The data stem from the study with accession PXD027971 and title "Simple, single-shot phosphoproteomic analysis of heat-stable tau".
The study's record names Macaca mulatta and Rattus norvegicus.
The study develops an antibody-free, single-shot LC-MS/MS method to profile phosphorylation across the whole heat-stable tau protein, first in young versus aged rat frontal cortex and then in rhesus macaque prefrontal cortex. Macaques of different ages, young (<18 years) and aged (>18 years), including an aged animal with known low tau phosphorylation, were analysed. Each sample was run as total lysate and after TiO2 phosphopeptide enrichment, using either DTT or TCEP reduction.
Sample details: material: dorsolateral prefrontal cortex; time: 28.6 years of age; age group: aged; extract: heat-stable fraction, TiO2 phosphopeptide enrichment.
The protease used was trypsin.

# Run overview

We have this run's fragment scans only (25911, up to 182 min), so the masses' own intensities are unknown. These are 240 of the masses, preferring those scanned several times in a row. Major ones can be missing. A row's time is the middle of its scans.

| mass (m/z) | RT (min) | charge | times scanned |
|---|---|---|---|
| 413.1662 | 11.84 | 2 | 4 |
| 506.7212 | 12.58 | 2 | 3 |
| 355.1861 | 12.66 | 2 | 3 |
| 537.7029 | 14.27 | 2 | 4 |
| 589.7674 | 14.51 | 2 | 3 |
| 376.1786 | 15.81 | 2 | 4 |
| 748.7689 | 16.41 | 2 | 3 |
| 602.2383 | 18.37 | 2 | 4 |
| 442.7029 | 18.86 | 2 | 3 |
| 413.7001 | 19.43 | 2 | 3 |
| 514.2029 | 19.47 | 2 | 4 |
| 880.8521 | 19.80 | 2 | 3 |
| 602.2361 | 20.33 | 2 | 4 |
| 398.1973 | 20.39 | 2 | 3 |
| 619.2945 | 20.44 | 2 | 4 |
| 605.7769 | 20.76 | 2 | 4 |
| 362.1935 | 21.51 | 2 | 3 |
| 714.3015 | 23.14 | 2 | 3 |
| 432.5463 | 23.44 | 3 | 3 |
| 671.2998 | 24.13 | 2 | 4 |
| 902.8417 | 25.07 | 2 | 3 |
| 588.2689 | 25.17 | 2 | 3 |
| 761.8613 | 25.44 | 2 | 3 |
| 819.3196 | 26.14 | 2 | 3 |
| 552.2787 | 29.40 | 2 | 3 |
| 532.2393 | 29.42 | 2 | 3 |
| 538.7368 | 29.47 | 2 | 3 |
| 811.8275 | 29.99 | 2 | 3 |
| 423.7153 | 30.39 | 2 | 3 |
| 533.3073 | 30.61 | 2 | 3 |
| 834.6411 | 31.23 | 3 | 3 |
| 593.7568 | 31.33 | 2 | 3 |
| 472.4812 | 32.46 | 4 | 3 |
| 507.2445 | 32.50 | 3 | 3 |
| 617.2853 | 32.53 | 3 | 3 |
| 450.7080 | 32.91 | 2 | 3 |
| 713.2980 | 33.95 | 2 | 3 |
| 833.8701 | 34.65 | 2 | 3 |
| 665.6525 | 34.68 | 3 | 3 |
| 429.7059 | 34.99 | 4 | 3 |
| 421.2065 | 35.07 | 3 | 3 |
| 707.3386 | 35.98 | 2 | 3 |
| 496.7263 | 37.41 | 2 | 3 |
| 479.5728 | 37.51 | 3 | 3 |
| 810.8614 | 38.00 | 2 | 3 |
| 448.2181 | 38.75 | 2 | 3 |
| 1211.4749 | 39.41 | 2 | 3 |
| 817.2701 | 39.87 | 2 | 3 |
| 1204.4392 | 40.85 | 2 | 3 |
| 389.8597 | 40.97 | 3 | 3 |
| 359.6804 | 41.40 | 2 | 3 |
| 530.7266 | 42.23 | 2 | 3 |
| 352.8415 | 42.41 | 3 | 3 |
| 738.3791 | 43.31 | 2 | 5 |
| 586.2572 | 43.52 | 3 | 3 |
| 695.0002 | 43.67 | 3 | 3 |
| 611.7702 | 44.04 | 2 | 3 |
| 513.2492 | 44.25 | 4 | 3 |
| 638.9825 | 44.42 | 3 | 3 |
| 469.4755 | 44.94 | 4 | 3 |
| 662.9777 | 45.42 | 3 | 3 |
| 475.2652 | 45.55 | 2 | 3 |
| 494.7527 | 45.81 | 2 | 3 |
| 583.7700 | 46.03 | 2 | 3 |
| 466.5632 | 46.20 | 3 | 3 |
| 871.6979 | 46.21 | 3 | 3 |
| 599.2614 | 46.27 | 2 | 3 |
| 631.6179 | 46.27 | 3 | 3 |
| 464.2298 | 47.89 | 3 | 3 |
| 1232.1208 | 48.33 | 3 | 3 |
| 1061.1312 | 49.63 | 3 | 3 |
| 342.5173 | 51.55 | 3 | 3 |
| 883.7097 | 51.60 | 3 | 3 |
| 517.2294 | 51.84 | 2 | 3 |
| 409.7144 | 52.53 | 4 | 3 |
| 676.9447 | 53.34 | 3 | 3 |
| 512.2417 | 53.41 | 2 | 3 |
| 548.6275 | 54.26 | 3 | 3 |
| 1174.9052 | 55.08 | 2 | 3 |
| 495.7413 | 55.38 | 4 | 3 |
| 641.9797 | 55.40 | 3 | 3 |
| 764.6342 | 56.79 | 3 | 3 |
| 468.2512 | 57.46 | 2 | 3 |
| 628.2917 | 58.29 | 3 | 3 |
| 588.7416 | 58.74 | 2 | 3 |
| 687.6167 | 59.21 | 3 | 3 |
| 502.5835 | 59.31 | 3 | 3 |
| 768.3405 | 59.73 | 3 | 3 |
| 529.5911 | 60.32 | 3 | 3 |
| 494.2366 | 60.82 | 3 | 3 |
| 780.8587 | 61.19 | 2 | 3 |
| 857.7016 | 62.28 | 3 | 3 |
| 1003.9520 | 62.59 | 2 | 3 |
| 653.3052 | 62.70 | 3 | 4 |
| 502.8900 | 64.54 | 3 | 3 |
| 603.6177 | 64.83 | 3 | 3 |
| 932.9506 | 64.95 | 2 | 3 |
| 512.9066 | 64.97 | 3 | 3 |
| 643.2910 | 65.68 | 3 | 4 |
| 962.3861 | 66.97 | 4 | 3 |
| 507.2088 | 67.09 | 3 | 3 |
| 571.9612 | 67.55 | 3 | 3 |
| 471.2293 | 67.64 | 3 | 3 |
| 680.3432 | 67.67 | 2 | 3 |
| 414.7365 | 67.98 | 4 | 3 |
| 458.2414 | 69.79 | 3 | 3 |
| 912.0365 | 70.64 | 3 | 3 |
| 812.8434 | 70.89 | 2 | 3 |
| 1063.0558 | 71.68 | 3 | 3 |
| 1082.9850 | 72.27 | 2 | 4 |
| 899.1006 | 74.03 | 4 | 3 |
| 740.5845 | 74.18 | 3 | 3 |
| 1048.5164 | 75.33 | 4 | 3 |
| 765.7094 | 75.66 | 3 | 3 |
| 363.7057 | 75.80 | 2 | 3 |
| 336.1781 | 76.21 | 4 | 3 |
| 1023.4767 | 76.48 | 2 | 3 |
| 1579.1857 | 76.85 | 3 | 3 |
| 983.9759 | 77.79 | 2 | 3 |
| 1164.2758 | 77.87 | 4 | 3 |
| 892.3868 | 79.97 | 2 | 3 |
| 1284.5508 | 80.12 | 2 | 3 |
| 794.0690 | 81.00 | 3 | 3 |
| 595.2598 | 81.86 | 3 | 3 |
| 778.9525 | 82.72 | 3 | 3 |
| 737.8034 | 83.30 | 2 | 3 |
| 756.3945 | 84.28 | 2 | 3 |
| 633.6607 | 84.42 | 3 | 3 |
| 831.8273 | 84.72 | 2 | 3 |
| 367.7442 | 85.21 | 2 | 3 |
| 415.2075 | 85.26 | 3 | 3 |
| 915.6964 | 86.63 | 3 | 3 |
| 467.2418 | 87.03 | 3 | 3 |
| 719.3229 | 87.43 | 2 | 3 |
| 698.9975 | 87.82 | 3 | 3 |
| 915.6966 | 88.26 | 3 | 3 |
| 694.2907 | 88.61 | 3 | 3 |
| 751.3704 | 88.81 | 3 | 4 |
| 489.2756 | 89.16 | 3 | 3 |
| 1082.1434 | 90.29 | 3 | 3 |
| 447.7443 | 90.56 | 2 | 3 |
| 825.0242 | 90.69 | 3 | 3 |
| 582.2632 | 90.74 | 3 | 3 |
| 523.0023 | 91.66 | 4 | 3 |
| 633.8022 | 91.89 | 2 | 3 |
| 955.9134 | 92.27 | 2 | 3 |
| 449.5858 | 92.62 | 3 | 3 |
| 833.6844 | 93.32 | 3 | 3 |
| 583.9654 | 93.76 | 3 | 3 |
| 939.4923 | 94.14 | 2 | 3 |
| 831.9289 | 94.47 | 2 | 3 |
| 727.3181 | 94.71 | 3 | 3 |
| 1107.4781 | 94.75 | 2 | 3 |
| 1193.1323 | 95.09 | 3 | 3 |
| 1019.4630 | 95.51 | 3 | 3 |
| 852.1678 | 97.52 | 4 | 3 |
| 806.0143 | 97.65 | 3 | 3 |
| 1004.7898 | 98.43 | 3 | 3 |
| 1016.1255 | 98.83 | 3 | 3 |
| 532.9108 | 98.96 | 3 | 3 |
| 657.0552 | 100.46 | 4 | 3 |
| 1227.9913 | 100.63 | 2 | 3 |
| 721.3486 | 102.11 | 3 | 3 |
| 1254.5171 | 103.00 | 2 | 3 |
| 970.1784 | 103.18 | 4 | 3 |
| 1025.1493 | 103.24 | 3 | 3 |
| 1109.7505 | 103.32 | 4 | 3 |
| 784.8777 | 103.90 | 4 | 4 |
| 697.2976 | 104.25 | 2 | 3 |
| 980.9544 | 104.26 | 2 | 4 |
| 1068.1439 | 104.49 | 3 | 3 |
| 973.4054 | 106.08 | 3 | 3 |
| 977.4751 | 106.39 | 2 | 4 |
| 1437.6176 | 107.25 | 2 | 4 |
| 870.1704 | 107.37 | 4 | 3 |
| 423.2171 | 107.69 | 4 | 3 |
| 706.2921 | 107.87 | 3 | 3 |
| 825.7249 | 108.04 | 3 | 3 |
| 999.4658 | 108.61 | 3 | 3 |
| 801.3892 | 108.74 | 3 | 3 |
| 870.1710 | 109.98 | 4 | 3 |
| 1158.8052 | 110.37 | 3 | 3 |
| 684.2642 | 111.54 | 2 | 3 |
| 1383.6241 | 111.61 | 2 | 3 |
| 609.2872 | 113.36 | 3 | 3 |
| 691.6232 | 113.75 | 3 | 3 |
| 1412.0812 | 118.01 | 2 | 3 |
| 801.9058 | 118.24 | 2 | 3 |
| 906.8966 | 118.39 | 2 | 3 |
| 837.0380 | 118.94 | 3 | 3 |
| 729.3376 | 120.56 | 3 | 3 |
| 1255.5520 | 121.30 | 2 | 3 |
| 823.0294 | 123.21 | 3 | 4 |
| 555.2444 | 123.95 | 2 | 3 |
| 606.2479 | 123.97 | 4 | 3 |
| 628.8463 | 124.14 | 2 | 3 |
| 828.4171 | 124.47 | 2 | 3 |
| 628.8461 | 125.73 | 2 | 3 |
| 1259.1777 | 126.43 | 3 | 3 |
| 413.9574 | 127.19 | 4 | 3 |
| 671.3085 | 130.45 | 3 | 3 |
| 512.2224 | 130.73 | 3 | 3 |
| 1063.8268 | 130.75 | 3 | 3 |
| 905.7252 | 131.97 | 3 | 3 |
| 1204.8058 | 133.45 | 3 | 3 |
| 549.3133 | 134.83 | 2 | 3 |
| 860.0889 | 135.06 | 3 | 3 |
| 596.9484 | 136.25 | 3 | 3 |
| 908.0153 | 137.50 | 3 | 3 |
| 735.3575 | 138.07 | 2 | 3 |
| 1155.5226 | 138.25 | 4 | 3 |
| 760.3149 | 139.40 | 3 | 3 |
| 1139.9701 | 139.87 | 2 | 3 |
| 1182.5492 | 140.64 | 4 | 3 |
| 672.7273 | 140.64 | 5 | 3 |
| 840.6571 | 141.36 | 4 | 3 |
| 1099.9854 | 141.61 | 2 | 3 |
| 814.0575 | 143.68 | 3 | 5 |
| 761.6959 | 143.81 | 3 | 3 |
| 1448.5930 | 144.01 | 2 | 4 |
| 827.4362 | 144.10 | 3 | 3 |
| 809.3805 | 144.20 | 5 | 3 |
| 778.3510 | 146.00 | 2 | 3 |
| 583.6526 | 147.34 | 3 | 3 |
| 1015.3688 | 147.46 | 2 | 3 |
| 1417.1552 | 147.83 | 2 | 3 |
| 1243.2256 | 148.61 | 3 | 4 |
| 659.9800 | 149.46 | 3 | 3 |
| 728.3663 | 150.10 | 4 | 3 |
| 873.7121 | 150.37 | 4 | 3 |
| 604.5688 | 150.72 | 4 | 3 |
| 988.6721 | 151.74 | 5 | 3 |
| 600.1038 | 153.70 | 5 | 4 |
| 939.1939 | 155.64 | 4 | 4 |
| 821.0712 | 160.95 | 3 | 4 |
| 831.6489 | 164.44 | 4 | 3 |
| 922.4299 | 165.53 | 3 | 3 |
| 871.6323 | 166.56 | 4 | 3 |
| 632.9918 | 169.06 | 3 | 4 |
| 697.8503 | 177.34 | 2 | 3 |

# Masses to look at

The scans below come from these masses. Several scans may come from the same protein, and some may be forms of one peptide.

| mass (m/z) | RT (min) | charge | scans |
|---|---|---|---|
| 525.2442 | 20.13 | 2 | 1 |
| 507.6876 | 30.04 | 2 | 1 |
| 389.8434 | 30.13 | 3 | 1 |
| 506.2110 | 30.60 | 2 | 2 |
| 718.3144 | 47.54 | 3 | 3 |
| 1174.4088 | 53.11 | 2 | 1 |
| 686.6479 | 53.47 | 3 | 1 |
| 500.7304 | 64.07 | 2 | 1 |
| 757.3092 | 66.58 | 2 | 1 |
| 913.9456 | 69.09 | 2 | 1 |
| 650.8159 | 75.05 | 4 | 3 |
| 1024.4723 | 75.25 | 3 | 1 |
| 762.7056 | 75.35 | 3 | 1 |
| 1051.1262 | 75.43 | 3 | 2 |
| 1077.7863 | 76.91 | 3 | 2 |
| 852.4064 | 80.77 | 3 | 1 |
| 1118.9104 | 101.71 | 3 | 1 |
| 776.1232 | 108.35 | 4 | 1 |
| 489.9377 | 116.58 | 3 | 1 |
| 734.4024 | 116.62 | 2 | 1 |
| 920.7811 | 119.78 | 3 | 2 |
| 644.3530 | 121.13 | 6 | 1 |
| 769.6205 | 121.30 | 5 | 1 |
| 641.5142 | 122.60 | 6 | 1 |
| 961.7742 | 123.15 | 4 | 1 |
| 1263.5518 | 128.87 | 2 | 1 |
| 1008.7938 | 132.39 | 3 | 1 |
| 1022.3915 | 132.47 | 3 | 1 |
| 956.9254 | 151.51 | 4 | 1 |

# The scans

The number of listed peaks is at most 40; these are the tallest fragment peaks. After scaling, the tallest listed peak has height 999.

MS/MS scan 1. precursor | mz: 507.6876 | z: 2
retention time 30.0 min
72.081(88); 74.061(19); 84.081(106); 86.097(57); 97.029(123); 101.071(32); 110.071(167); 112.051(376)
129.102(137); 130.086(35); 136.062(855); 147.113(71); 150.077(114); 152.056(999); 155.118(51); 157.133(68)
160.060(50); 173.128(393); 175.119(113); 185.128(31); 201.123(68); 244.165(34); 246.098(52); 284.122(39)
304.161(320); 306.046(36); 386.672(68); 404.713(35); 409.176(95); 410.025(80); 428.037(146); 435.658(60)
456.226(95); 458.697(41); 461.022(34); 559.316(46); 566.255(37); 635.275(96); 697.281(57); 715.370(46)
Assignments: 304.16 y2 | 110.07 Imm-H | 175.12 y1 | 635.28 y5-98 | 386.67 y6-98^2 | 435.66 y6^2 | 458.70 p-98^2 | 566.26 y4
Sequence: GSHS[Phospho]FDER
Match probability: 98%
From: Transcription factor HIVEP2 (HIVEP2, H9FTP8)

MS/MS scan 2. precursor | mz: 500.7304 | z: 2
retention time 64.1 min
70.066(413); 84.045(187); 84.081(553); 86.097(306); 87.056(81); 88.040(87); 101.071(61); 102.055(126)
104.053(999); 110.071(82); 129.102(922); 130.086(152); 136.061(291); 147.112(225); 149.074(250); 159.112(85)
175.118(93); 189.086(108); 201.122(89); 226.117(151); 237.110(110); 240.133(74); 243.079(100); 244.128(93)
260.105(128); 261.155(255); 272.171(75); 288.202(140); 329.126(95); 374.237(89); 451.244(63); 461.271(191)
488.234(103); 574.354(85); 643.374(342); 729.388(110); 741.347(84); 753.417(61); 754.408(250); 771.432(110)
Assignments: 104.05 Imm-M | 129.10 y1-18 | 84.08 Imm-K-17 | 643.37 y6-98 | 86.10 Imm-L/I | 261.16 y2 | 147.11 y1 | 461.27 y4 | 84.05 Imm-Q-17 | 130.09 y1-17 | 260.11 b2 | 771.43 y7-98 | 243.08 b2-17 | 329.13 b3-98 | 244.13 y2-17 | 374.24 y3 | 201.12 internal LS | 574.35 y5 | 741.35 y6 | 87.06 Imm-N | 101.07 Imm-Q
Sequence: MQS[Phospho]LSLNK
Match probability: 99%
From: PDGFA associated protein 1 (PDAP1, F7BKG0)

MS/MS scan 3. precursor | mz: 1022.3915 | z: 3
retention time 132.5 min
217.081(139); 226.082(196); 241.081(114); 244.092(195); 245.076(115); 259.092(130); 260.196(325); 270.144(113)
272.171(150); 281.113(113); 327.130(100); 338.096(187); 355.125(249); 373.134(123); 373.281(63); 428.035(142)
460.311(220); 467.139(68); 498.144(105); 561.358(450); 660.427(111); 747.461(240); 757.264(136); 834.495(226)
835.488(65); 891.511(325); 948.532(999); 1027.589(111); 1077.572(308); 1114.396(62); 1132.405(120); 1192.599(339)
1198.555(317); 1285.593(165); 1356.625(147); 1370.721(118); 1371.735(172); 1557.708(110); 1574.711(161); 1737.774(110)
Assignments: 948.53 y10 | 561.36 y5 | 1192.60 y12 | 260.20 y2 | 891.51 y9 | 1077.57 y11 | 355.13 b3-18 | 747.46 y7 | 834.50 y8 | 460.31 y4 | 226.08 b2-18 | 244.09 b2 | 217.08 internal DT | 757.26 b7-18 | 259.09 internal EE | 373.13 b3 | 1132.41 b10 | 245.08 internal DE | 241.08 internal EE-18 | 660.43 y6 | 373.28 y3 | 1114.40 b10-18
Sequence: ENEEGDTGNWYS[Phospho]S[Phospho]DEDEGGSSVTSILK
Match probability: 55%
Not ruled out: ENEEGDTGNWY[Phospho]SS[Phospho]DEDEGGSSVTSILK (prob. 20%); ENEEGDTGNWY[Phospho]S[Phospho]SDEDEGGSSVTSILK (prob. 15%)
The doubt is over which residue is modified.
From: Zinc finger CCCH domain-containing protein 4 (ZC3H4, F7GSF2)

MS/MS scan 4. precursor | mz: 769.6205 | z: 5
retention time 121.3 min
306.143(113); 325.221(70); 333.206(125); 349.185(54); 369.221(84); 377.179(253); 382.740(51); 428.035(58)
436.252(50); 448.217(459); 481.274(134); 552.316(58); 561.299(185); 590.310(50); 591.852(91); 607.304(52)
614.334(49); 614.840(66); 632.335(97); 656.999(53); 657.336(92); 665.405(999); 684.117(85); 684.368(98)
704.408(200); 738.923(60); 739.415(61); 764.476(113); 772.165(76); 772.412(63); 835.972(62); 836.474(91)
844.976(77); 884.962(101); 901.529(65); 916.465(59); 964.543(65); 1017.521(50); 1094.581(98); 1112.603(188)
Assignments: 665.41 y6 | 448.22 b5 | 377.18 b4 | 704.41 y14^2 | 1112.60 b12 | 561.30 b6 | 333.21 y6^2 | 306.14 b3 | 764.48 y7 | 884.96 y17^2 | 1094.58 b12-18 | 632.34 b7 | 836.47 y17-98^2 isotope | 591.85 y11^2 | 369.22 y3 | 325.22 internal PVK | 901.53 y8 | 835.97 y17-98^2 | 738.92 y15-98^2 | 349.19 a4 | 382.74 y7^2 | 590.31 y17^3
Sequence: [Gln->pyro-Glu]-QPPAALAKPPGTPPSLGTSPVKPPS[Phospho]PGAPALHVPAKPPR
Match probability: 85%
From: Caskin-1 (CASKIN1, F6QHA2)

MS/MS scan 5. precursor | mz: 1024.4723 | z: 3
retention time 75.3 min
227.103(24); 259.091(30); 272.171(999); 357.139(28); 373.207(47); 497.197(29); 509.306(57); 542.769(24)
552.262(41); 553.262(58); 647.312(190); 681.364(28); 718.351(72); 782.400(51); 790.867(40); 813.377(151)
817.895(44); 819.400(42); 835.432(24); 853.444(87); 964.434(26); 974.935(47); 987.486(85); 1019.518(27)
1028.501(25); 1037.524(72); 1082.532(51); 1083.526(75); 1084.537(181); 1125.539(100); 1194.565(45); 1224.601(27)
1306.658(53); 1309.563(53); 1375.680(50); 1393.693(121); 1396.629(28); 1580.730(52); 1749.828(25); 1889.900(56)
Assignments: 272.17 y2 | 647.31 y5 | 1084.54 y10 | 1393.69 b15 | 853.44 b9 | 987.49 y9 | 718.35 y6 | 1037.52 b11 | 553.26 internal PSPAEA | 1889.90 b21-98 | 1306.66 b14 | 1580.73 y16-98 | 782.40 b8 | 1375.68 b15-18 | 817.90 b18^2 | 819.40 y7 | 790.87 y16-98^2 | 1396.63 y14-98 | 357.14 internal PSGD | 1019.52 b11-18 | 1224.60 y12-98 | 1749.83 b19 | 835.43 b9-18 | 542.77 y10^2
Sequence: ATKPSPAEAPSPTASPSGDAS[Phospho]PPATAPYDPR
Match probability: 90%
From: Zinc finger CCCH domain-containing protein 4 (ZC3H4, F7GSF2)

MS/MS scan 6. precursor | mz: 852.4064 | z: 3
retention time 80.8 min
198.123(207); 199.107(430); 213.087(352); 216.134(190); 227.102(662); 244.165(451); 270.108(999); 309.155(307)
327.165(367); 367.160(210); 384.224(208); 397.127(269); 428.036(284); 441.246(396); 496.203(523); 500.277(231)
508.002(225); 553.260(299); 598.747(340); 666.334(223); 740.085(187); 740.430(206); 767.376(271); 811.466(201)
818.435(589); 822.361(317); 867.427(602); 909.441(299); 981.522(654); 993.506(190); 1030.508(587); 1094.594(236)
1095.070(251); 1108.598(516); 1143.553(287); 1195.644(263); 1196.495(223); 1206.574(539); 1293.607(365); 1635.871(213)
Assignments: 270.11 b3 | 227.10 internal PE | 981.52 y21-98^2 | 867.43 y18^2 | 818.44 y18-98^2 | 1030.51 y21^2 | 1206.57 y12 | 496.20 b5 | 1108.60 y12-98 | 244.17 y2 | 199.11 internal PT | 441.25 internal PGASK | 327.17 internal PTQ | 1293.61 y13 | 213.09 internal PD | 822.36 b8 | 309.16 internal PTQ-18 | 553.26 internal PEPTQ | 909.44 y9 | 1143.55 y23^2 | 767.38 y7 | 1635.87 y18-98 | 367.16 b4 | 384.22 y4-98 | 198.12 internal SK-18 | 740.43 y8-98 | 811.47 y9-98 | 216.13 internal SK
Sequence: GPDPEPTQPGASKSPAEAATALAS[Phospho]PK
Match probability: 85%
From: Neural cell adhesion molecule 1 (NCAM1, A0A1D5R867)

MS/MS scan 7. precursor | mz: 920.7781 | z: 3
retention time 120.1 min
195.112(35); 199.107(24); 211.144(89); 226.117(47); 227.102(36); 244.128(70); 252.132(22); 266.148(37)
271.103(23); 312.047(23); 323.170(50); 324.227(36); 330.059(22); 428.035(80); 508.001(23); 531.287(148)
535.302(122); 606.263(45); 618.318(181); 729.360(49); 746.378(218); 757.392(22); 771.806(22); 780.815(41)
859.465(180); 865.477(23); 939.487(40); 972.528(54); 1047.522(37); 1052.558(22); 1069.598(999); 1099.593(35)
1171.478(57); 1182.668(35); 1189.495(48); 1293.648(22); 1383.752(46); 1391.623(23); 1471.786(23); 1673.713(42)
Assignments: 1069.60 y10 | 746.38 y7 | 618.32 y6 | 859.47 y8 | 531.29 y5 | 535.30 y10^2 | 211.14 internal LP | 1171.48 b11-18 | 729.36 y7-17 | 1189.50 b11 | 226.12 internal QP | 1383.75 y14 | 606.26 b6-98 | 1673.71 b17-18 | 780.82 b16-18^2 | 266.15 y5^2 | 324.23 internal LPL | 1182.67 y11 | 199.11 internal PT | 1293.65 y25^2 | 1052.56 y10-17
Sequence: SSQPHS[Phospho]PTSSLTSGGSLPLLQSPASTR
Match probability: 65%
Not ruled out: SS[Phospho]QPHSPTSSLTSGGSLPLLQSPASTR (prob. 10%); S[Phospho]SQPHSPTSSLTSGGSLPLLQSPASTR (prob. 5%); SSQPHSPTS[Phospho]SLTSGGSLPLLQSPASTR (prob. 5%)
The doubt is over which residue is modified.
From: Angiomotin (AMOT, F6WTL5)

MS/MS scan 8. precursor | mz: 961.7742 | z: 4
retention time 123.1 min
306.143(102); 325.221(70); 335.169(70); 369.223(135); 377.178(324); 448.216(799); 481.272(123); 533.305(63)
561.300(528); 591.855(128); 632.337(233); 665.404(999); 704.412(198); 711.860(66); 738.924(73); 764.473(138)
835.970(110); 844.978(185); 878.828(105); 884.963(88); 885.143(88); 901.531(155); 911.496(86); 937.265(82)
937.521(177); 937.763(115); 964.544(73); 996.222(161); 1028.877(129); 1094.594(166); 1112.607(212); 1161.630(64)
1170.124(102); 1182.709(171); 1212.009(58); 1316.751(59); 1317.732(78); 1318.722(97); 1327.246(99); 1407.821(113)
The same neutral mass as scan 4, in a different charge state, but 2 min later. Shared peaks include that scan's b12, y3, y6, y7, y8, y11^2, y14^2 and y17^2.
Assignments: 665.40 y6 | 448.22 b5 | 561.30 b6 | 377.18 b4 | 632.34 b7 | 1112.61 b12 | 704.41 y14^2 | 937.52 p-98^4 isotope | 1182.71 y11 | 1094.59 b12-18 | 901.53 y8 | 764.47 y7 | 369.22 y3 | 1028.88 y31^3 | 591.86 y11^2 | 1407.82 y14 | 835.97 y17-98^2 | 1170.12 b25-98^2 | 306.14 b3 | 884.96 y17^2 | 911.50 y27^3 | 937.27 p-98^4 | 1317.73 y27-98^2 | 738.92 y15-98^2 | 325.22 internal PVK | 533.31 a6
Sequence: [Gln->pyro-Glu]-QPPAALAKPPGTPPSLGTSPVKPPS[Phospho]PGAPALHVPAKPPR
Match probability: 85%
From: Caskin-1 (CASKIN1, F6QHA2)

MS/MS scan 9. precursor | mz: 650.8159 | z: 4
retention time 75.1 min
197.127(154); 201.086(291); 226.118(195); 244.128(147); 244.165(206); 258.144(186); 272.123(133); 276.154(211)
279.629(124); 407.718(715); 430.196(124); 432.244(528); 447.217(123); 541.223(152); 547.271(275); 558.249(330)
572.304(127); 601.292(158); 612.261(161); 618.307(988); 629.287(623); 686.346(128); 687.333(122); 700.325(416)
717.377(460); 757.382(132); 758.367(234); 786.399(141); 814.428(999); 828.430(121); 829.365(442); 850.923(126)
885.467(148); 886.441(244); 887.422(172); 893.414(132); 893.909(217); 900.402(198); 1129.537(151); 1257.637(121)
Assignments: -
Sequence: unidentified

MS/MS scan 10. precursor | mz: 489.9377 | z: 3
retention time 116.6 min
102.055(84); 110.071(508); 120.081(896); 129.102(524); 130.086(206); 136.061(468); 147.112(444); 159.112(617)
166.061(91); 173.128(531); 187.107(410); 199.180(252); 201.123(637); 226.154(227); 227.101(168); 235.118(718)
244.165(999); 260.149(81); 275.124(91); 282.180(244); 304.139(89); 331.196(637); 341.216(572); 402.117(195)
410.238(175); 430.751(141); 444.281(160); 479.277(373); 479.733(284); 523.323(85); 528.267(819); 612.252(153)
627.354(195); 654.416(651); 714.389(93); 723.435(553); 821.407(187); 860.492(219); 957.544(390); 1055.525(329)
Assignments: 244.17 y2 | 528.27 y9^2 | 235.12 internal PH | 654.42 y6 | 201.12 internal SL | 331.20 y3 | 159.11 a2 | 723.44 y7-98 | 173.13 internal SL-28 | 129.10 y1-18 | 110.07 Imm-H | 147.11 y1 | 187.11 b2 | 957.54 y9-98 | 479.28 y9-98^2 | 1055.53 y9 | 282.18 b3-18 | 226.15 y2-18 | 860.49 y8-98 | 130.09 y1-17 | 402.12 internal PHS[Phospho] | 821.41 y7 | 444.28 y4 | 612.25 internal PHS[Phospho]PL | 430.75 y8-98^2
Sequence: VSLLPHS[Phospho]PLLSPK
Match probability: 99%
From: NAC alpha domain containing (NACAD, A0A1D5RG26)

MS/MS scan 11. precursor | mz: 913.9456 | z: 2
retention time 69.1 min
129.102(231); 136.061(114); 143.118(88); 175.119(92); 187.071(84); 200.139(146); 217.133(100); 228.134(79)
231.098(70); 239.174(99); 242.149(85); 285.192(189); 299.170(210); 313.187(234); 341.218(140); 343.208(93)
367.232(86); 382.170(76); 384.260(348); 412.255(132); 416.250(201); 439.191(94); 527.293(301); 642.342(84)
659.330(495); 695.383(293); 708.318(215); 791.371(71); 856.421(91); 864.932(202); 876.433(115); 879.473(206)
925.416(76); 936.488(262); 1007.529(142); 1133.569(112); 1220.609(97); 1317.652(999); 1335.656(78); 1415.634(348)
Assignments: 1317.65 y15-98 | 659.33 y15-98^2 | 384.26 a5 | 1415.63 y15 | 527.29 y5 | 695.38 y7 | 936.49 y10 | 313.19 internal AAGL | 708.32 y15^2 | 299.17 b4 | 879.47 y9 | 1007.53 y11 | 412.26 b5 | 1133.57 y13-98 | 1220.61 y14-98 | 343.21 y3 | 175.12 y1 | 143.12 a2 | 242.15 b3
Sequence: VAAGLPSGS[Phospho]AGPSPAPSPAR
Match probability: 75%
Not ruled out: VAAGLPS[Phospho]GSAGPSPAPSPAR (prob. 20%)
The doubt is over which residue is modified.
From: Caskin-1 (CASKIN1, F6QHA2)

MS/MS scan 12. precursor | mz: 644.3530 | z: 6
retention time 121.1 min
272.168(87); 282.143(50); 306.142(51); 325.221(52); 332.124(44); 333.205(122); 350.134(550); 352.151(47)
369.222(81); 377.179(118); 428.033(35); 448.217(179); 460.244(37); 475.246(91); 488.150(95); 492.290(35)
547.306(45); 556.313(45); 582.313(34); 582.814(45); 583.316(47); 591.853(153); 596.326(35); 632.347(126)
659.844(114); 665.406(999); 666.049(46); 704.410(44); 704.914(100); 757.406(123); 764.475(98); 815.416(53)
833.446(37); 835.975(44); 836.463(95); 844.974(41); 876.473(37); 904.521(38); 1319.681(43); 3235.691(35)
Assignments: 665.41 y6 | 448.22 b5-17 | 591.85 y11^2 | 632.35 b7-17 | 757.41 b23^3 | 333.21 y6^2 | 377.18 b4-17 | 764.48 y7 | 836.46 y17-17^2 | 272.17 y2 | 369.22 y3 | 325.22 internal PVK | 306.14 b3-17 | 282.14 internal PPS | 556.31 b12-98^2 | 704.41 y14^2 | 835.98 y17-18^2 | 844.97 y17^2
Sequence: QPPAALAKPPGT[Phospho]PPSLGTSPVKPPSPGAPALHVPAKPPR
Match probability: 45%
Not ruled out: QPPAALAKPPGTPPSLGTS[Phospho]PVKPPSPGAPALHVPAKPPR (prob. 5%); QPPAALAKPPGTPPSLGTSPVKPPS[Phospho]PGAPALHVPAKPPR (prob. 5%)
The doubt is over which residue is modified.
From: Caskin-1 (CASKIN1, F6QHA2), if the peptide is right

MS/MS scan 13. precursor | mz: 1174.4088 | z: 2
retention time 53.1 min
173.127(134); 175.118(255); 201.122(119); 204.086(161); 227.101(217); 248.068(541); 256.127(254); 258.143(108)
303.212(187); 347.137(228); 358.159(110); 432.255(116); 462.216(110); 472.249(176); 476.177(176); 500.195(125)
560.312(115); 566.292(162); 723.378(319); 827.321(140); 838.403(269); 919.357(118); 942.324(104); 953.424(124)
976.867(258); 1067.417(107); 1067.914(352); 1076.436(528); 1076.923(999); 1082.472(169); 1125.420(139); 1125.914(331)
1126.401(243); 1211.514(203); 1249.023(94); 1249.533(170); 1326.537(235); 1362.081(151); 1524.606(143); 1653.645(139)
Assignments: 1125.91 p-98^2 isotope | 976.87 y15^2 | 175.12 y1 | 303.21 y2 | 1125.42 p-98^2 | 500.20 b5-98
Sequence: S[Phospho]LDSDES[Phospho]EDEEDDYQQKR
Match probability: 20%
Not ruled out: SLDS[Phospho]DES[Phospho]EDEEDDYQQKR (prob. 15%); S[Phospho]LDSDESEDEEDDY[Phospho]QQKR (prob. 10%); SLDS[Phospho]DESEDEEDDY[Phospho]QQKR (prob. 5%)
The doubt is over which residue is modified.
From: PDGFA associated protein 1 (PDAP1, F7BKG0), if the peptide is right

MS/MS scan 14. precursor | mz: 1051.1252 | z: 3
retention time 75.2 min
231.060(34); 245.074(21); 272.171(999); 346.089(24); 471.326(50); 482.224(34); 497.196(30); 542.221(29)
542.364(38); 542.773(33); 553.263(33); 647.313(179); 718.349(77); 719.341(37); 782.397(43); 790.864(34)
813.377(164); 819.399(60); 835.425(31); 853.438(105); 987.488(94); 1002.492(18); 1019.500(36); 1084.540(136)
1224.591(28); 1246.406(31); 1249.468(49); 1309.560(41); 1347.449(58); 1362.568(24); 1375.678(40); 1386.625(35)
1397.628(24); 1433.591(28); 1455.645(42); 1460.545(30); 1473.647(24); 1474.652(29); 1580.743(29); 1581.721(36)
Against scan 5, the neutral mass is about 79.96 Da heavier. Recurring here: scan 5's b9, y2, y5, y6, y7, y9, y10 and y10^2. Shifted by that mass: that scan's b14 to 1386.63, b15 to 1473.65.
Assignments: 272.17 y2 | 647.31 y5 | 1084.54 y10 | 853.44 b9 | 987.49 y9 | 718.35 y6 | 819.40 y7 | 782.40 b8 | 1455.65 b15-18 | 1375.68 b15-98 | 1386.63 b14 | 482.22 internal PSPAE | 790.86 y16-98^2 | 553.26 internal PSPAEA | 542.77 y10^2 | 835.43 b9-18 | 1474.65 b15 isotope | 1224.59 y12-98 | 1473.65 b15
Sequence: ATKPSPAEAPS[Phospho]PTASPSGDAS[Phospho]PPATAPYDPR
Match probability: 80%
From: Zinc finger CCCH domain-containing protein 4 (ZC3H4, F7GSF2), if the peptide is right

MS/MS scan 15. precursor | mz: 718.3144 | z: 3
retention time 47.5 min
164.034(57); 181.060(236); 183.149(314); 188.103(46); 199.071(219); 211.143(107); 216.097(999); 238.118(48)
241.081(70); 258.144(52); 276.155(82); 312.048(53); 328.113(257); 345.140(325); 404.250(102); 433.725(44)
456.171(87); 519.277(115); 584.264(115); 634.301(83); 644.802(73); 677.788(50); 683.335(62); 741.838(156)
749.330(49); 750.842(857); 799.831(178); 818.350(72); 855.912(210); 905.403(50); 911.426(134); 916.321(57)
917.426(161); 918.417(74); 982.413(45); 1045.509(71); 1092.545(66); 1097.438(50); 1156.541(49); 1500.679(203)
Assignments: 216.10 b2 | 750.84 y13-98^2 | 345.14 b3 | 183.15 internal PI-28 | 328.11 b3-17 | 199.07 b2-17 | 855.91 y15-98^2 | 1500.68 y13-98 | 799.83 y13^2 | 917.43 y8-98 | 519.28 y4 | 584.26 internal PDDQK | 211.14 internal PI | 404.25 y3 | 456.17 internal PDDQ | 634.30 y5 | 276.16 y2 | 644.80 y11-98^2 | 818.35 y7-98 | 1045.51 y9-98 | 683.34 internal PDDQKV | 916.32 y7 | 258.14 y2-18 | 749.33 y6 | 188.10 a2
Sequence: SQEPIPDDQKVS[Phospho]DDDKEK
Match probability: 99%
From: Lysine-rich CEACAM1 co-isolated protein (EGK_19149, G7MZT8)

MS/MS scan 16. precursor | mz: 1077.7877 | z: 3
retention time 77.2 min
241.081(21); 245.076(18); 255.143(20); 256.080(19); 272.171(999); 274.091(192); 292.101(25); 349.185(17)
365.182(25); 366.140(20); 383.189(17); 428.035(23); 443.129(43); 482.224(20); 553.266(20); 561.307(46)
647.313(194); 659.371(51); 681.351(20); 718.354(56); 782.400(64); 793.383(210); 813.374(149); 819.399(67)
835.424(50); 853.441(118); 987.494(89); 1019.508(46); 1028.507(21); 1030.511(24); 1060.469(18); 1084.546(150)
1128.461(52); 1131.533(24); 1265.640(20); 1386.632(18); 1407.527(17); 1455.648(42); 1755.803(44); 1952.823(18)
Relative to scan 5, this peptide measures about 159.95 Da heavier. The peaks in common include scan 5's b8, b9, y2, y5, y6, y7, y9 and y10.
Assignments: 272.17 y2 | 647.31 y5 | 1084.55 y10 | 853.44 b9 | 987.49 y9 | 819.40 y7 | 782.40 b8 | 718.35 y6 | 835.42 b9-18 | 1019.51 b11-98 | 1455.65 b15-98 | 482.22 internal PSPAE | 255.14 y2-17 | 1386.63 b14 | 383.19 b8-17^2
Sequence: ATKPSPAEAPS[Phospho]PTAS[Phospho]PSGDAS[Phospho]PPATAPYDPR
Match probability: 75%
Not ruled out: ATKPSPAEAPS[Phospho]PTAS[Phospho]PS[Phospho]GDASPPATAPYDPR (prob. 5%)
The doubt is over which residue is modified.
From: Zinc finger CCCH domain-containing protein 4 (ZC3H4, F7GSF2), if the peptide is right

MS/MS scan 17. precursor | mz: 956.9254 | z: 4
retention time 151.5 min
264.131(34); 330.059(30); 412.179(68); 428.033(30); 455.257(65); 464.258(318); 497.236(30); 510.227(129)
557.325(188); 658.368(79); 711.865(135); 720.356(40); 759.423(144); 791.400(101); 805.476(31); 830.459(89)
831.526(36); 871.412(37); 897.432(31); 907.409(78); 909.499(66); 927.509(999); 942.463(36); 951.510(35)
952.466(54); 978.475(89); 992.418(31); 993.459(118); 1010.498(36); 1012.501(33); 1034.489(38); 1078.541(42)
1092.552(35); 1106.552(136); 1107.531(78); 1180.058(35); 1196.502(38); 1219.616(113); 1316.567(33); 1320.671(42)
Assignments: -
Sequence: unknown

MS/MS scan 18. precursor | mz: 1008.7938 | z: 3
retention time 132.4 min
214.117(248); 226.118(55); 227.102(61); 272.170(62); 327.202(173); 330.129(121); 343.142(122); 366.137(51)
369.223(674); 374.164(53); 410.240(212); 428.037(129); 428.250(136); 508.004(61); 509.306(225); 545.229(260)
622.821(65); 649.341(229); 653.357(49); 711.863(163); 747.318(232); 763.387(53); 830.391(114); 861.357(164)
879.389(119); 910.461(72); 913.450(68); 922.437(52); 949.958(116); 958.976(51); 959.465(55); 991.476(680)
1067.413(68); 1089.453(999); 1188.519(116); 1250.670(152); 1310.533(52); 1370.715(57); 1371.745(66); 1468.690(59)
Assignments: 1089.45 y9 | 991.48 y9-98 | 369.22 y3 | 545.23 y9^2 | 214.12 b2 | 747.32 y6 | 649.34 y6-98 | 509.31 b5-18 | 410.24 b4-18 | 327.20 b3 | 861.36 y7 | 428.25 b4 | 343.14 internal PMN | 1188.52 y10 | 272.17 y2 | 374.16 y6^2 | 763.39 y7-98 | 653.36 b7-18
Sequence: NVLTVGSVSSEELDENYVPMNPNS[Phospho]PPR
Match probability: 90%
From: GRB2 associated binding protein 1 (GAB1, F7HS52)

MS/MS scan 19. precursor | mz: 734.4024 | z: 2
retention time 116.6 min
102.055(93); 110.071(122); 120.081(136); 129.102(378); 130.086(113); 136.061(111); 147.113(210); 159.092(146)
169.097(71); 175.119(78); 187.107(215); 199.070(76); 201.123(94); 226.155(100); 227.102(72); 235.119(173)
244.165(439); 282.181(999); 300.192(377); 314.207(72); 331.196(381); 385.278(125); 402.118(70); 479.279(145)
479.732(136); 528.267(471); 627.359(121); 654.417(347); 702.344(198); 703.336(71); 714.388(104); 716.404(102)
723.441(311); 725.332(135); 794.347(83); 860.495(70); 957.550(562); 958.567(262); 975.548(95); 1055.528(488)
Same neutral mass as scan 10, in a different charge state and at about the same time. The peaks in common include that scan's b2, y1, y2, y3, y6, y9 and y9^2.
Assignments: 282.18 b3-18 | 957.55 y9-98 | 1055.53 y9 | 528.27 y9^2 | 244.17 y2 | 331.20 y3 | 129.10 y1-18 | 300.19 b3 | 654.42 y6 | 723.44 y7-98 | 187.11 b2 | 147.11 y1 | 235.12 internal PH | 479.28 y9-98^2 | 725.33 internal PHS[Phospho]PLL | 110.07 Imm-H | 130.09 y1-17 | 716.40 b7-98 | 226.16 y2-18 | 201.12 internal SL | 314.21 internal SLL | 169.10 b2-18 | 860.50 y8-98 | 402.12 internal PHS[Phospho]
Sequence: VSLLPHS[Phospho]PLLSPK
Match probability: 99%
From: NAC alpha domain containing (NACAD, A0A1D5RG26)

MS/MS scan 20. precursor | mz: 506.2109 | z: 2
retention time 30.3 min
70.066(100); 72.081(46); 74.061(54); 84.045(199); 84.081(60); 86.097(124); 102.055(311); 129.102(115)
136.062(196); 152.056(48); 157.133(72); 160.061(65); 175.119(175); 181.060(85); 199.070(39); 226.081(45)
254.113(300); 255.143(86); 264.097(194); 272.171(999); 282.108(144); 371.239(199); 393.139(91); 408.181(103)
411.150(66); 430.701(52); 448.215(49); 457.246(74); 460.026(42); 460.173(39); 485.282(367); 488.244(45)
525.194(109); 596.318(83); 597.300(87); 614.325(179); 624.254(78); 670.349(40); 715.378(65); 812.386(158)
Assignments: 272.17 y2 | 485.28 y4 | 102.06 a1 | 84.05 Imm-E-18 | 371.24 y3 | 614.33 y5 | 175.12 y1 | 70.07 Imm-P | 597.30 y5-17 | 255.14 y2-17 | 596.32 y5-18 | 715.38 y6 | 74.06 Imm-T | 72.08 Imm-V | 199.07 b2-98
Sequence: ES[Phospho]TENVPR
Match probability: 98%
From: Pro-neuropeptide Y (NPY, Q9XSW6)

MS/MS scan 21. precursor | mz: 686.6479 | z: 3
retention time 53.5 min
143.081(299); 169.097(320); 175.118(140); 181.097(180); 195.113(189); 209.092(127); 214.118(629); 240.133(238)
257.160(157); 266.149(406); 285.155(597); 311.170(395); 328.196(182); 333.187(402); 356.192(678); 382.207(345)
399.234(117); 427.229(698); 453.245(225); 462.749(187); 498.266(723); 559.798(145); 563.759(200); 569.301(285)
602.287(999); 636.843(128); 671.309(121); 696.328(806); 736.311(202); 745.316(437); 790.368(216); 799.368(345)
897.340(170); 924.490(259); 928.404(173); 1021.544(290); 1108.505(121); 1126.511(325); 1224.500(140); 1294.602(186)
Assignments: 602.29 y6 | 696.33 y15-98^2 | 498.27 b7 | 427.23 b6 | 356.19 b5 | 214.12 b3 | 285.16 b4 | 745.32 y15^2 | 266.15 internal APP | 333.19 y3 | 311.17 internal AAAP | 799.37 y9-98 | 1126.51 y12-98 | 169.10 internal AP | 143.08 b2 | 569.30 b8 | 240.13 internal AAP | 736.31 y15-18^2 | 563.76 y12-98^2 | 195.11 internal PP | 1294.60 y14-98 | 328.20 a5 | 928.40 y10-98 | 897.34 y9 | 257.16 a4 | 175.12 y1 | 671.31 y7-98 | 399.23 a6
Sequence: AAAAAAAAPPAPTEGAS[Phospho]PGDSAR
Match probability: 99%
From: Caskin-1 (CASKIN1, F6QHA2)

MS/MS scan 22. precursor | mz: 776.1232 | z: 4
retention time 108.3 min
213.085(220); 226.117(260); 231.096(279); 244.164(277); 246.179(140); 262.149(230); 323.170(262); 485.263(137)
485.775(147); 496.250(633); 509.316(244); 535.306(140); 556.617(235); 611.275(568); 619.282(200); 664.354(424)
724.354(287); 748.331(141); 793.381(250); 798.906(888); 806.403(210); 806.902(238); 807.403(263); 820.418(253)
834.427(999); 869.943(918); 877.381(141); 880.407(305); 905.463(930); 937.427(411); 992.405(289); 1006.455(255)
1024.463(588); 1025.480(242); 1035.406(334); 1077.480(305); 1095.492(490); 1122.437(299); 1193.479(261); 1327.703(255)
Assignments: 834.43 b16^2 | 905.46 b18^2 | 869.94 b17^2 | 798.91 b15^2 | 496.25 y4 | 1024.46 y10-98 | 611.28 y5 | 1095.49 y11-98 | 664.35 b12^2 | 937.43 y9-98 | 1035.41 y9 | 880.41 y8-98 | 1122.44 y10 | 724.35 y6 | 1193.48 y11 | 226.12 internal PQ | 1327.70 b12 | 793.38 b24^3 | 509.32 b5 | 556.62 b16^3 | 262.15 y2 | 213.09 internal PD | 485.78 b9^2 | 535.31 b10^2
Sequence: VRGPVPQHVVEEPDGAAAVASGSS[Phospho]LDSFSR
Match probability: 85%
Not ruled out: VRGPVPQHVVEEPDGAAAVASGS[Phospho]SLDSFSR (prob. 10%)
The doubt is over which residue is modified.
From: Proline-rich transmembrane protein 3 (PRRT3, F7HJU3)

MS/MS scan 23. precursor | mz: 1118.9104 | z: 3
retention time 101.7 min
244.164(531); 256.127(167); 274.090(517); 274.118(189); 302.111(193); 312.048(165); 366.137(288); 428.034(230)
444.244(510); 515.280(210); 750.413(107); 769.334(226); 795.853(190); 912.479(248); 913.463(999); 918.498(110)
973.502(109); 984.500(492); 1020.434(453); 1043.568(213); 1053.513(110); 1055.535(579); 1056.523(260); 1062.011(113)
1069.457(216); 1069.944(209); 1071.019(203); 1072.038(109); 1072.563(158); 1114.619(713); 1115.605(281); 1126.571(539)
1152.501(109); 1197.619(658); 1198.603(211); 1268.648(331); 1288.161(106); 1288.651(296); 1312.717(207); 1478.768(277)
Assignments: 913.46 y9 | 1114.62 b12 | 1197.62 y13 | 1055.54 y11 | 1126.57 y12 | 444.24 y4 | 984.50 y10 | 1268.65 y14 | 1478.77 y16 | 515.28 y5 | 1312.72 b14 | 1071.02 b23-17^2 | 256.13 internal PAS | 918.50 b10 | 1072.04 y24-98^2 | 750.41 b8
Sequence: APPASKPTPAPVPTPT[Phospho]GAASPLAAAAAPATEAPQ[Deamidated]AK
Match probability: 45%
From: Neural cell adhesion molecule 1 (NCAM1, A0A1D5R867), if the peptide is right

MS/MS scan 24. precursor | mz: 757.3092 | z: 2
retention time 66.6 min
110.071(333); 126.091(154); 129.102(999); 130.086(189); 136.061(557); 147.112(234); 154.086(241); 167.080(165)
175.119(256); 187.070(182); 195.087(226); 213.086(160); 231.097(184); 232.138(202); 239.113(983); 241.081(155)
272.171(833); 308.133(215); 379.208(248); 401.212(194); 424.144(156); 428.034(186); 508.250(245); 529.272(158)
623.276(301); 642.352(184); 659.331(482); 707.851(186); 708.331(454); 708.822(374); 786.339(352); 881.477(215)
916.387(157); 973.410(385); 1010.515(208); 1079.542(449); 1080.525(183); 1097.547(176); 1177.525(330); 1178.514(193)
Assignments: 239.11 b2 | 272.17 y2 | 110.07 Imm-H | 1177.53 y10-98 | 175.12 y1 | 308.13 b3-98 | 881.48 y8-98 | 1010.52 y9-98 | 401.21 y3 | 642.35 y5 | 529.27 y4
Sequence: THS[Phospho]EGS[Phospho]LLQEPR
Match probability: 95%
From: Regulator of G-protein signaling 3 (RGS3, F7EVQ4)

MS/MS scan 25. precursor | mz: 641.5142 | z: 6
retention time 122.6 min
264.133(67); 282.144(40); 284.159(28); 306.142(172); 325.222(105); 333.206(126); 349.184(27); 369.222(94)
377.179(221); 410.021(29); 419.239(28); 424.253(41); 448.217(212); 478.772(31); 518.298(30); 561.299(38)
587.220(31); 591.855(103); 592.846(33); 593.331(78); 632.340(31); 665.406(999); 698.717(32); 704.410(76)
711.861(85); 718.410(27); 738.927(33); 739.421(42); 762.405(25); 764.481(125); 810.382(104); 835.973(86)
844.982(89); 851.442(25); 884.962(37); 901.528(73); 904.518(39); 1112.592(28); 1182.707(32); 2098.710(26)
Same neutral mass as scan 4, at another charge. Shared peaks include scan 4's y3, y6, y6^2, y7, y8, y11^2, y14^2 and y17^2.
Assignments: 665.41 y6 | 377.18 b4 | 448.22 b5 | 306.14 b3 | 333.21 y6^2 | 764.48 y7 | 325.22 internal PVK | 591.86 y11^2 | 369.22 y3 | 835.97 y17-98^2 | 704.41 y14^2 | 901.53 y8 | 264.13 internal PPS-18 | 424.25 internal PAALA | 282.14 internal PPS | 561.30 b6 | 884.96 y17^2 | 738.93 y15-98^2 | 1182.71 y11 | 587.22 internal PPS[Phospho]PGA | 632.34 b7 | 1112.59 b12 | 419.24 internal PALH | 284.16 internal SPV | 349.18 a4
Sequence: [Gln->pyro-Glu]-QPPAALAKPPGTPPSLGTSPVKPPS[Phospho]PGAPALHVPAKPPR
Match probability: 85%
From: Caskin-1 (CASKIN1, F6QHA2)

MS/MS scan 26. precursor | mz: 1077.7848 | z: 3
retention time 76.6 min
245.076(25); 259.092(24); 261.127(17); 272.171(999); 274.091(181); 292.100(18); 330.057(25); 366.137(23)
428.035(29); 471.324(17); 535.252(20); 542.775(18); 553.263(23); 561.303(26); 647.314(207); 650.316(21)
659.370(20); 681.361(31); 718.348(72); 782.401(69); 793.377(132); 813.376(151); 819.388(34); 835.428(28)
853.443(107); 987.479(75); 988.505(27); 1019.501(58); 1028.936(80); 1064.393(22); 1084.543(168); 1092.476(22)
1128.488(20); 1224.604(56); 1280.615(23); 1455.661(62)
Relative to scan 5, the neutral mass is about 159.94 Da heavier. The peaks in common include that scan's b9, y2, y5, y6, y7, y9, y10 and y10^2.
Assignments: 272.17 y2 | 647.31 y5 | 1084.54 y10 | 853.44 b9 | 987.48 y9 | 718.35 y6 | 782.40 b8 | 1455.66 b15-98 | 1019.50 b11-98 | 1224.60 y12-98 | 819.39 y7 | 835.43 b9-18 | 553.26 internal PSPAEA | 542.78 y10^2
Sequence: ATKPSPAEAPS[Phospho]PTAS[Phospho]PSGDAS[Phospho]PPATAPYDPR
Match probability: 70%
Not ruled out: ATKPSPAEAPS[Phospho]PT[Phospho]ASPSGDAS[Phospho]PPATAPYDPR (prob. 10%); ATKPSPAEAPS[Phospho]PTASPS[Phospho]GDAS[Phospho]PPATAPYDPR (prob. 5%)
The doubt is over which residue is modified.
From: Zinc finger CCCH domain-containing protein 4 (ZC3H4, F7GSF2), if the peptide is right

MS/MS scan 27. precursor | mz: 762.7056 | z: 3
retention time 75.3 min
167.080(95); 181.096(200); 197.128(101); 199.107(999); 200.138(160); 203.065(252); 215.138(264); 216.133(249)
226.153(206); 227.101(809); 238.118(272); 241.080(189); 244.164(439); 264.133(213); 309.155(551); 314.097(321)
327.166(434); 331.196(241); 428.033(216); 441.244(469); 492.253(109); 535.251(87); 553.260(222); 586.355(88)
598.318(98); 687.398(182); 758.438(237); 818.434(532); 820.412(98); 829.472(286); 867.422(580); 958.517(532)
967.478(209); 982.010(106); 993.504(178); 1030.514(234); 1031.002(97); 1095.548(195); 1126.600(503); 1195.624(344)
Against scan 6, this peptide measures about 269.10 Da lighter. Shared peaks include scan 6's y2, y18^2 and y21^2. Shifted by that mass: that scan's b5 to 227.10 (b2 here), b8 to 553.26 (b5 here).
Assignments: 199.11 a2 | 227.10 b2 | 867.42 y18^2 | 309.16 internal PTQ-18 | 818.43 y18-98^2 | 958.52 y10 | 1126.60 y12 | 441.24 internal PGASK | 244.16 y2 | 327.17 internal PTQ | 1195.62 y13-98 | 829.47 y9 | 216.13 internal SK | 331.20 y3 | 758.44 y8 | 1030.51 y21^2 | 553.26 b5 | 226.15 y2-18 | 687.40 y7 | 993.50 b10 | 598.32 y13-98^2 | 586.36 y6 | 535.25 b5-18
Sequence: PEPTQPGASKS[Phospho]PAEAATALASPK
Match probability: 98%
From: Neural cell adhesion molecule 1 (NCAM1, A0A1D5R867)

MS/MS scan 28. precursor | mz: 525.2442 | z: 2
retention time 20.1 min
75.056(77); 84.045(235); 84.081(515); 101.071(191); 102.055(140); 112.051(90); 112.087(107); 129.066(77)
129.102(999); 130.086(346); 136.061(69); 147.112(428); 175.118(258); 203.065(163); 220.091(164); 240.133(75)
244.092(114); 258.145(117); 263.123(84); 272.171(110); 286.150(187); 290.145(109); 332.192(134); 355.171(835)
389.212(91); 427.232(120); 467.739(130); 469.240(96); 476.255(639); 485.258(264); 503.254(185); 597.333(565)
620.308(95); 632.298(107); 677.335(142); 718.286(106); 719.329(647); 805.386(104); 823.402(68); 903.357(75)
Assignments: 129.10 y1-18 | 355.17 b3-98 | 476.26 p-98^2 | 597.33 y6 | 84.08 Imm-K-17 | 147.11 y1 | 130.09 y1-17 | 84.05 Imm-E-18 | 101.07 Imm-Q | 286.15 b2 | 677.34 b7-98 | 102.06 Imm-E | 332.19 y3 | 258.15 y2-17 | 112.09 Imm-R-17 | 718.29 b6 | 805.39 b8-98 | 620.31 b6-98 | 129.07 internal AG
Sequence: RES[Phospho]PPAGQK
Match probability: 99%
From: Rap1 GTPase-activating protein 1 isoform a (RAP1GAP, H9EU98)

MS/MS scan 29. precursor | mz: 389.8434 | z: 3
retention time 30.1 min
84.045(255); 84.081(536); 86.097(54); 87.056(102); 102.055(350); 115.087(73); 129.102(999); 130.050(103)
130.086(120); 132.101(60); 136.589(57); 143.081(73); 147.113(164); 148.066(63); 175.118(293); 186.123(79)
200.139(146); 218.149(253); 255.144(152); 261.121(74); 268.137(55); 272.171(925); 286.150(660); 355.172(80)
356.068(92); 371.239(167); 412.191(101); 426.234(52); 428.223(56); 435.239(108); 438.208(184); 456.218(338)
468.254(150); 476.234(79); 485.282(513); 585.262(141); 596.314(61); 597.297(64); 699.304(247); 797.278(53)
Against scan 20, the neutral mass is about 156.10 Da heavier. The peaks in common include that scan's y1, y2, y3 and y4.
Assignments: 272.17 y2 | 286.15 b2 | 485.28 y4 | 102.06 Imm-E | 456.22 b4-98 | 175.12 y1 | 84.05 Imm-E-18 | 699.30 b6-98 | 371.24 y3 | 255.14 y2-17 | 468.25 y4-17 | 585.26 b5-98 | 87.06 Imm-N | 355.17 b3-98 | 186.12 y3^2 | 597.30 y5-17 | 596.31 y5-18 | 136.59 y2^2 | 268.14 b2-18 | 797.28 b6
Sequence: RES[Phospho]TENVPR
Match probability: 90%
Not ruled out: REST[Phospho]ENVPR (prob. 5%)
The doubt is over which residue is modified.
From: Pro-neuropeptide Y (NPY, Q9XSW6)

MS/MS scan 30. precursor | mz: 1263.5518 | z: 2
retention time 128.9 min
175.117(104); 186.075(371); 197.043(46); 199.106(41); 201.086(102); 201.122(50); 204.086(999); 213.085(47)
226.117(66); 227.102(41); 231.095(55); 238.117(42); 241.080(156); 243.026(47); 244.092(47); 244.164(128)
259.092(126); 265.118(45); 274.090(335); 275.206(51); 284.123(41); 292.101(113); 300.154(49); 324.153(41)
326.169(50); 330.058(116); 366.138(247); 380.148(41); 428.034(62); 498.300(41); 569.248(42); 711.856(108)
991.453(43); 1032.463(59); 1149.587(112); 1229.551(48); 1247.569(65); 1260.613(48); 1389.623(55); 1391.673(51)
Assignments: -
Sequence: unknown

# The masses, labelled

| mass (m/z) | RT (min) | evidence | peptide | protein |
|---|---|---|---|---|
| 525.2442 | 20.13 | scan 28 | RES[Phospho]PPAGQK | RAP1GAP |
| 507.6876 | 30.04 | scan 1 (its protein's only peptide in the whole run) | GSHS[Phospho]FDER | HIVEP2 (rests on one peptide) |
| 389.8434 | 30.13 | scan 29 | RES[Phospho]TENVPR (site uncertain) | NPY |
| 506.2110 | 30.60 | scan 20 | ES[Phospho]TENVPR | NPY |
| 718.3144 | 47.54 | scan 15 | SQEPIPDDQKVS[Phospho]DDDKEK | Lysine-rich CEACAM1 co-isolated protein (G7MZT8) |
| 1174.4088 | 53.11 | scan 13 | S[Phospho]LDSDES[Phospho]EDEEDDYQQKR (only a guess) | PDAP1, if the peptide is right |
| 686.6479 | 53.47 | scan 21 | AAAAAAAAPPAPTEGAS[Phospho]PGDSAR | CASKIN1 |
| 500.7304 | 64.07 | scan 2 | MQS[Phospho]LSLNK | PDAP1 |
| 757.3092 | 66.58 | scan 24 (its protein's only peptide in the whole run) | THS[Phospho]EGS[Phospho]LLQEPR | RGS3 (rests on one peptide) |
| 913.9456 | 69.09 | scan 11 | VAAGLPSGS[Phospho]AGPSPAPSPAR (site uncertain) | CASKIN1 |
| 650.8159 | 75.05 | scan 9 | no label | - |
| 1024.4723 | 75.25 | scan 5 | ATKPSPAEAPSPTASPSGDAS[Phospho]PPATAPYDPR | ZC3H4 |
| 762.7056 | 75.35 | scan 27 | PEPTQPGASKS[Phospho]PAEAATALASPK | NCAM1 |
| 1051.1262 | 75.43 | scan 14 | ATKPSPAEAPS[Phospho]PTASPSGDAS[Phospho]PPATAPYDPR (uncertain) | ZC3H4, if the peptide is right |
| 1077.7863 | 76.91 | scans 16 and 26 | ATKPSPAEAPS[Phospho]PTAS[Phospho]PSGDAS[Phospho]PPATAPYDPR (uncertain) | ZC3H4, if the peptide is right |
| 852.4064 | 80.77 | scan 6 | GPDPEPTQPGASKSPAEAATALAS[Phospho]PK | NCAM1 |
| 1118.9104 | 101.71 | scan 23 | APPASKPTPAPVPTPT[Phospho]GAASPLAAAAAPATEAPQ[Deamidated]AK (only a guess) | NCAM1, if the peptide is right |
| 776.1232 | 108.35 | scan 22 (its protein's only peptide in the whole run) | VRGPVPQHVVEEPDGAAAVASGSS[Phospho]LDSFSR (site uncertain) | PRRT3 (rests on one peptide) |
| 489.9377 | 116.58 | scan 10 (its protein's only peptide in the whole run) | VSLLPHS[Phospho]PLLSPK | NACAD (rests on one peptide) |
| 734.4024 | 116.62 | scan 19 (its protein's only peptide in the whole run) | VSLLPHS[Phospho]PLLSPK | NACAD (rests on one peptide) |
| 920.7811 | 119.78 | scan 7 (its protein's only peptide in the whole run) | SSQPHS[Phospho]PTSSLTSGGSLPLLQSPASTR (site uncertain) | AMOT (rests on one peptide) |
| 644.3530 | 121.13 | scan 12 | QPPAALAKPPGT[Phospho]PPSLGTSPVKPPSPGAPALHVPAKPPR (only a guess) | CASKIN1, if the peptide is right |
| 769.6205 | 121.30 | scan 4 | [Gln->pyro-Glu]-QPPAALAKPPGTPPSLGTSPVKPPS[Phospho]PGAPALHVPAKPPR | CASKIN1 |
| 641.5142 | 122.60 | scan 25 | [Gln->pyro-Glu]-QPPAALAKPPGTPPSLGTSPVKPPS[Phospho]PGAPALHVPAKPPR | CASKIN1 |
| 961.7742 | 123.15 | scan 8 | [Gln->pyro-Glu]-QPPAALAKPPGTPPSLGTSPVKPPS[Phospho]PGAPALHVPAKPPR | CASKIN1 |
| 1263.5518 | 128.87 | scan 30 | no label | - |
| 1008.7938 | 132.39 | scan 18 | NVLTVGSVSSEELDENYVPMNPNS[Phospho]PPR | GAB1 |
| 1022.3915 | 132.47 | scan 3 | ENEEGDTGNWYS[Phospho]S[Phospho]DEDEGGSSVTSILK (site uncertain) | ZC3H4 |
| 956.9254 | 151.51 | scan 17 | no label | - |

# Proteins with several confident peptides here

- Scans 3 and 5: 2 peptides of Zinc finger CCCH domain-containing protein 4 (ZC3H4, F7GSF2). These scans cover residues 796-822 and 1094-1124 of its 1303 residues. Scans 14, 16 and 26 may belong here too.
- Scans 4, 8, 11, 21 and 25: 3 peptides of Caskin-1 (CASKIN1, F6QHA2). These scans cover residues 1286-1367 of its 1428 residues. Scan 12 may belong here too.
- Scans 6 and 27: 2 peptides of Neural cell adhesion molecule 1 (NCAM1, A0A1D5R867). These scans cover residues 983-1008 of its 1119 residues. Scan 23 may belong here too.
- Scans 20 and 29: 2 peptides of Pro-neuropeptide Y (NPY, Q9XSW6). These scans cover residues 80-88 of its 97 residues.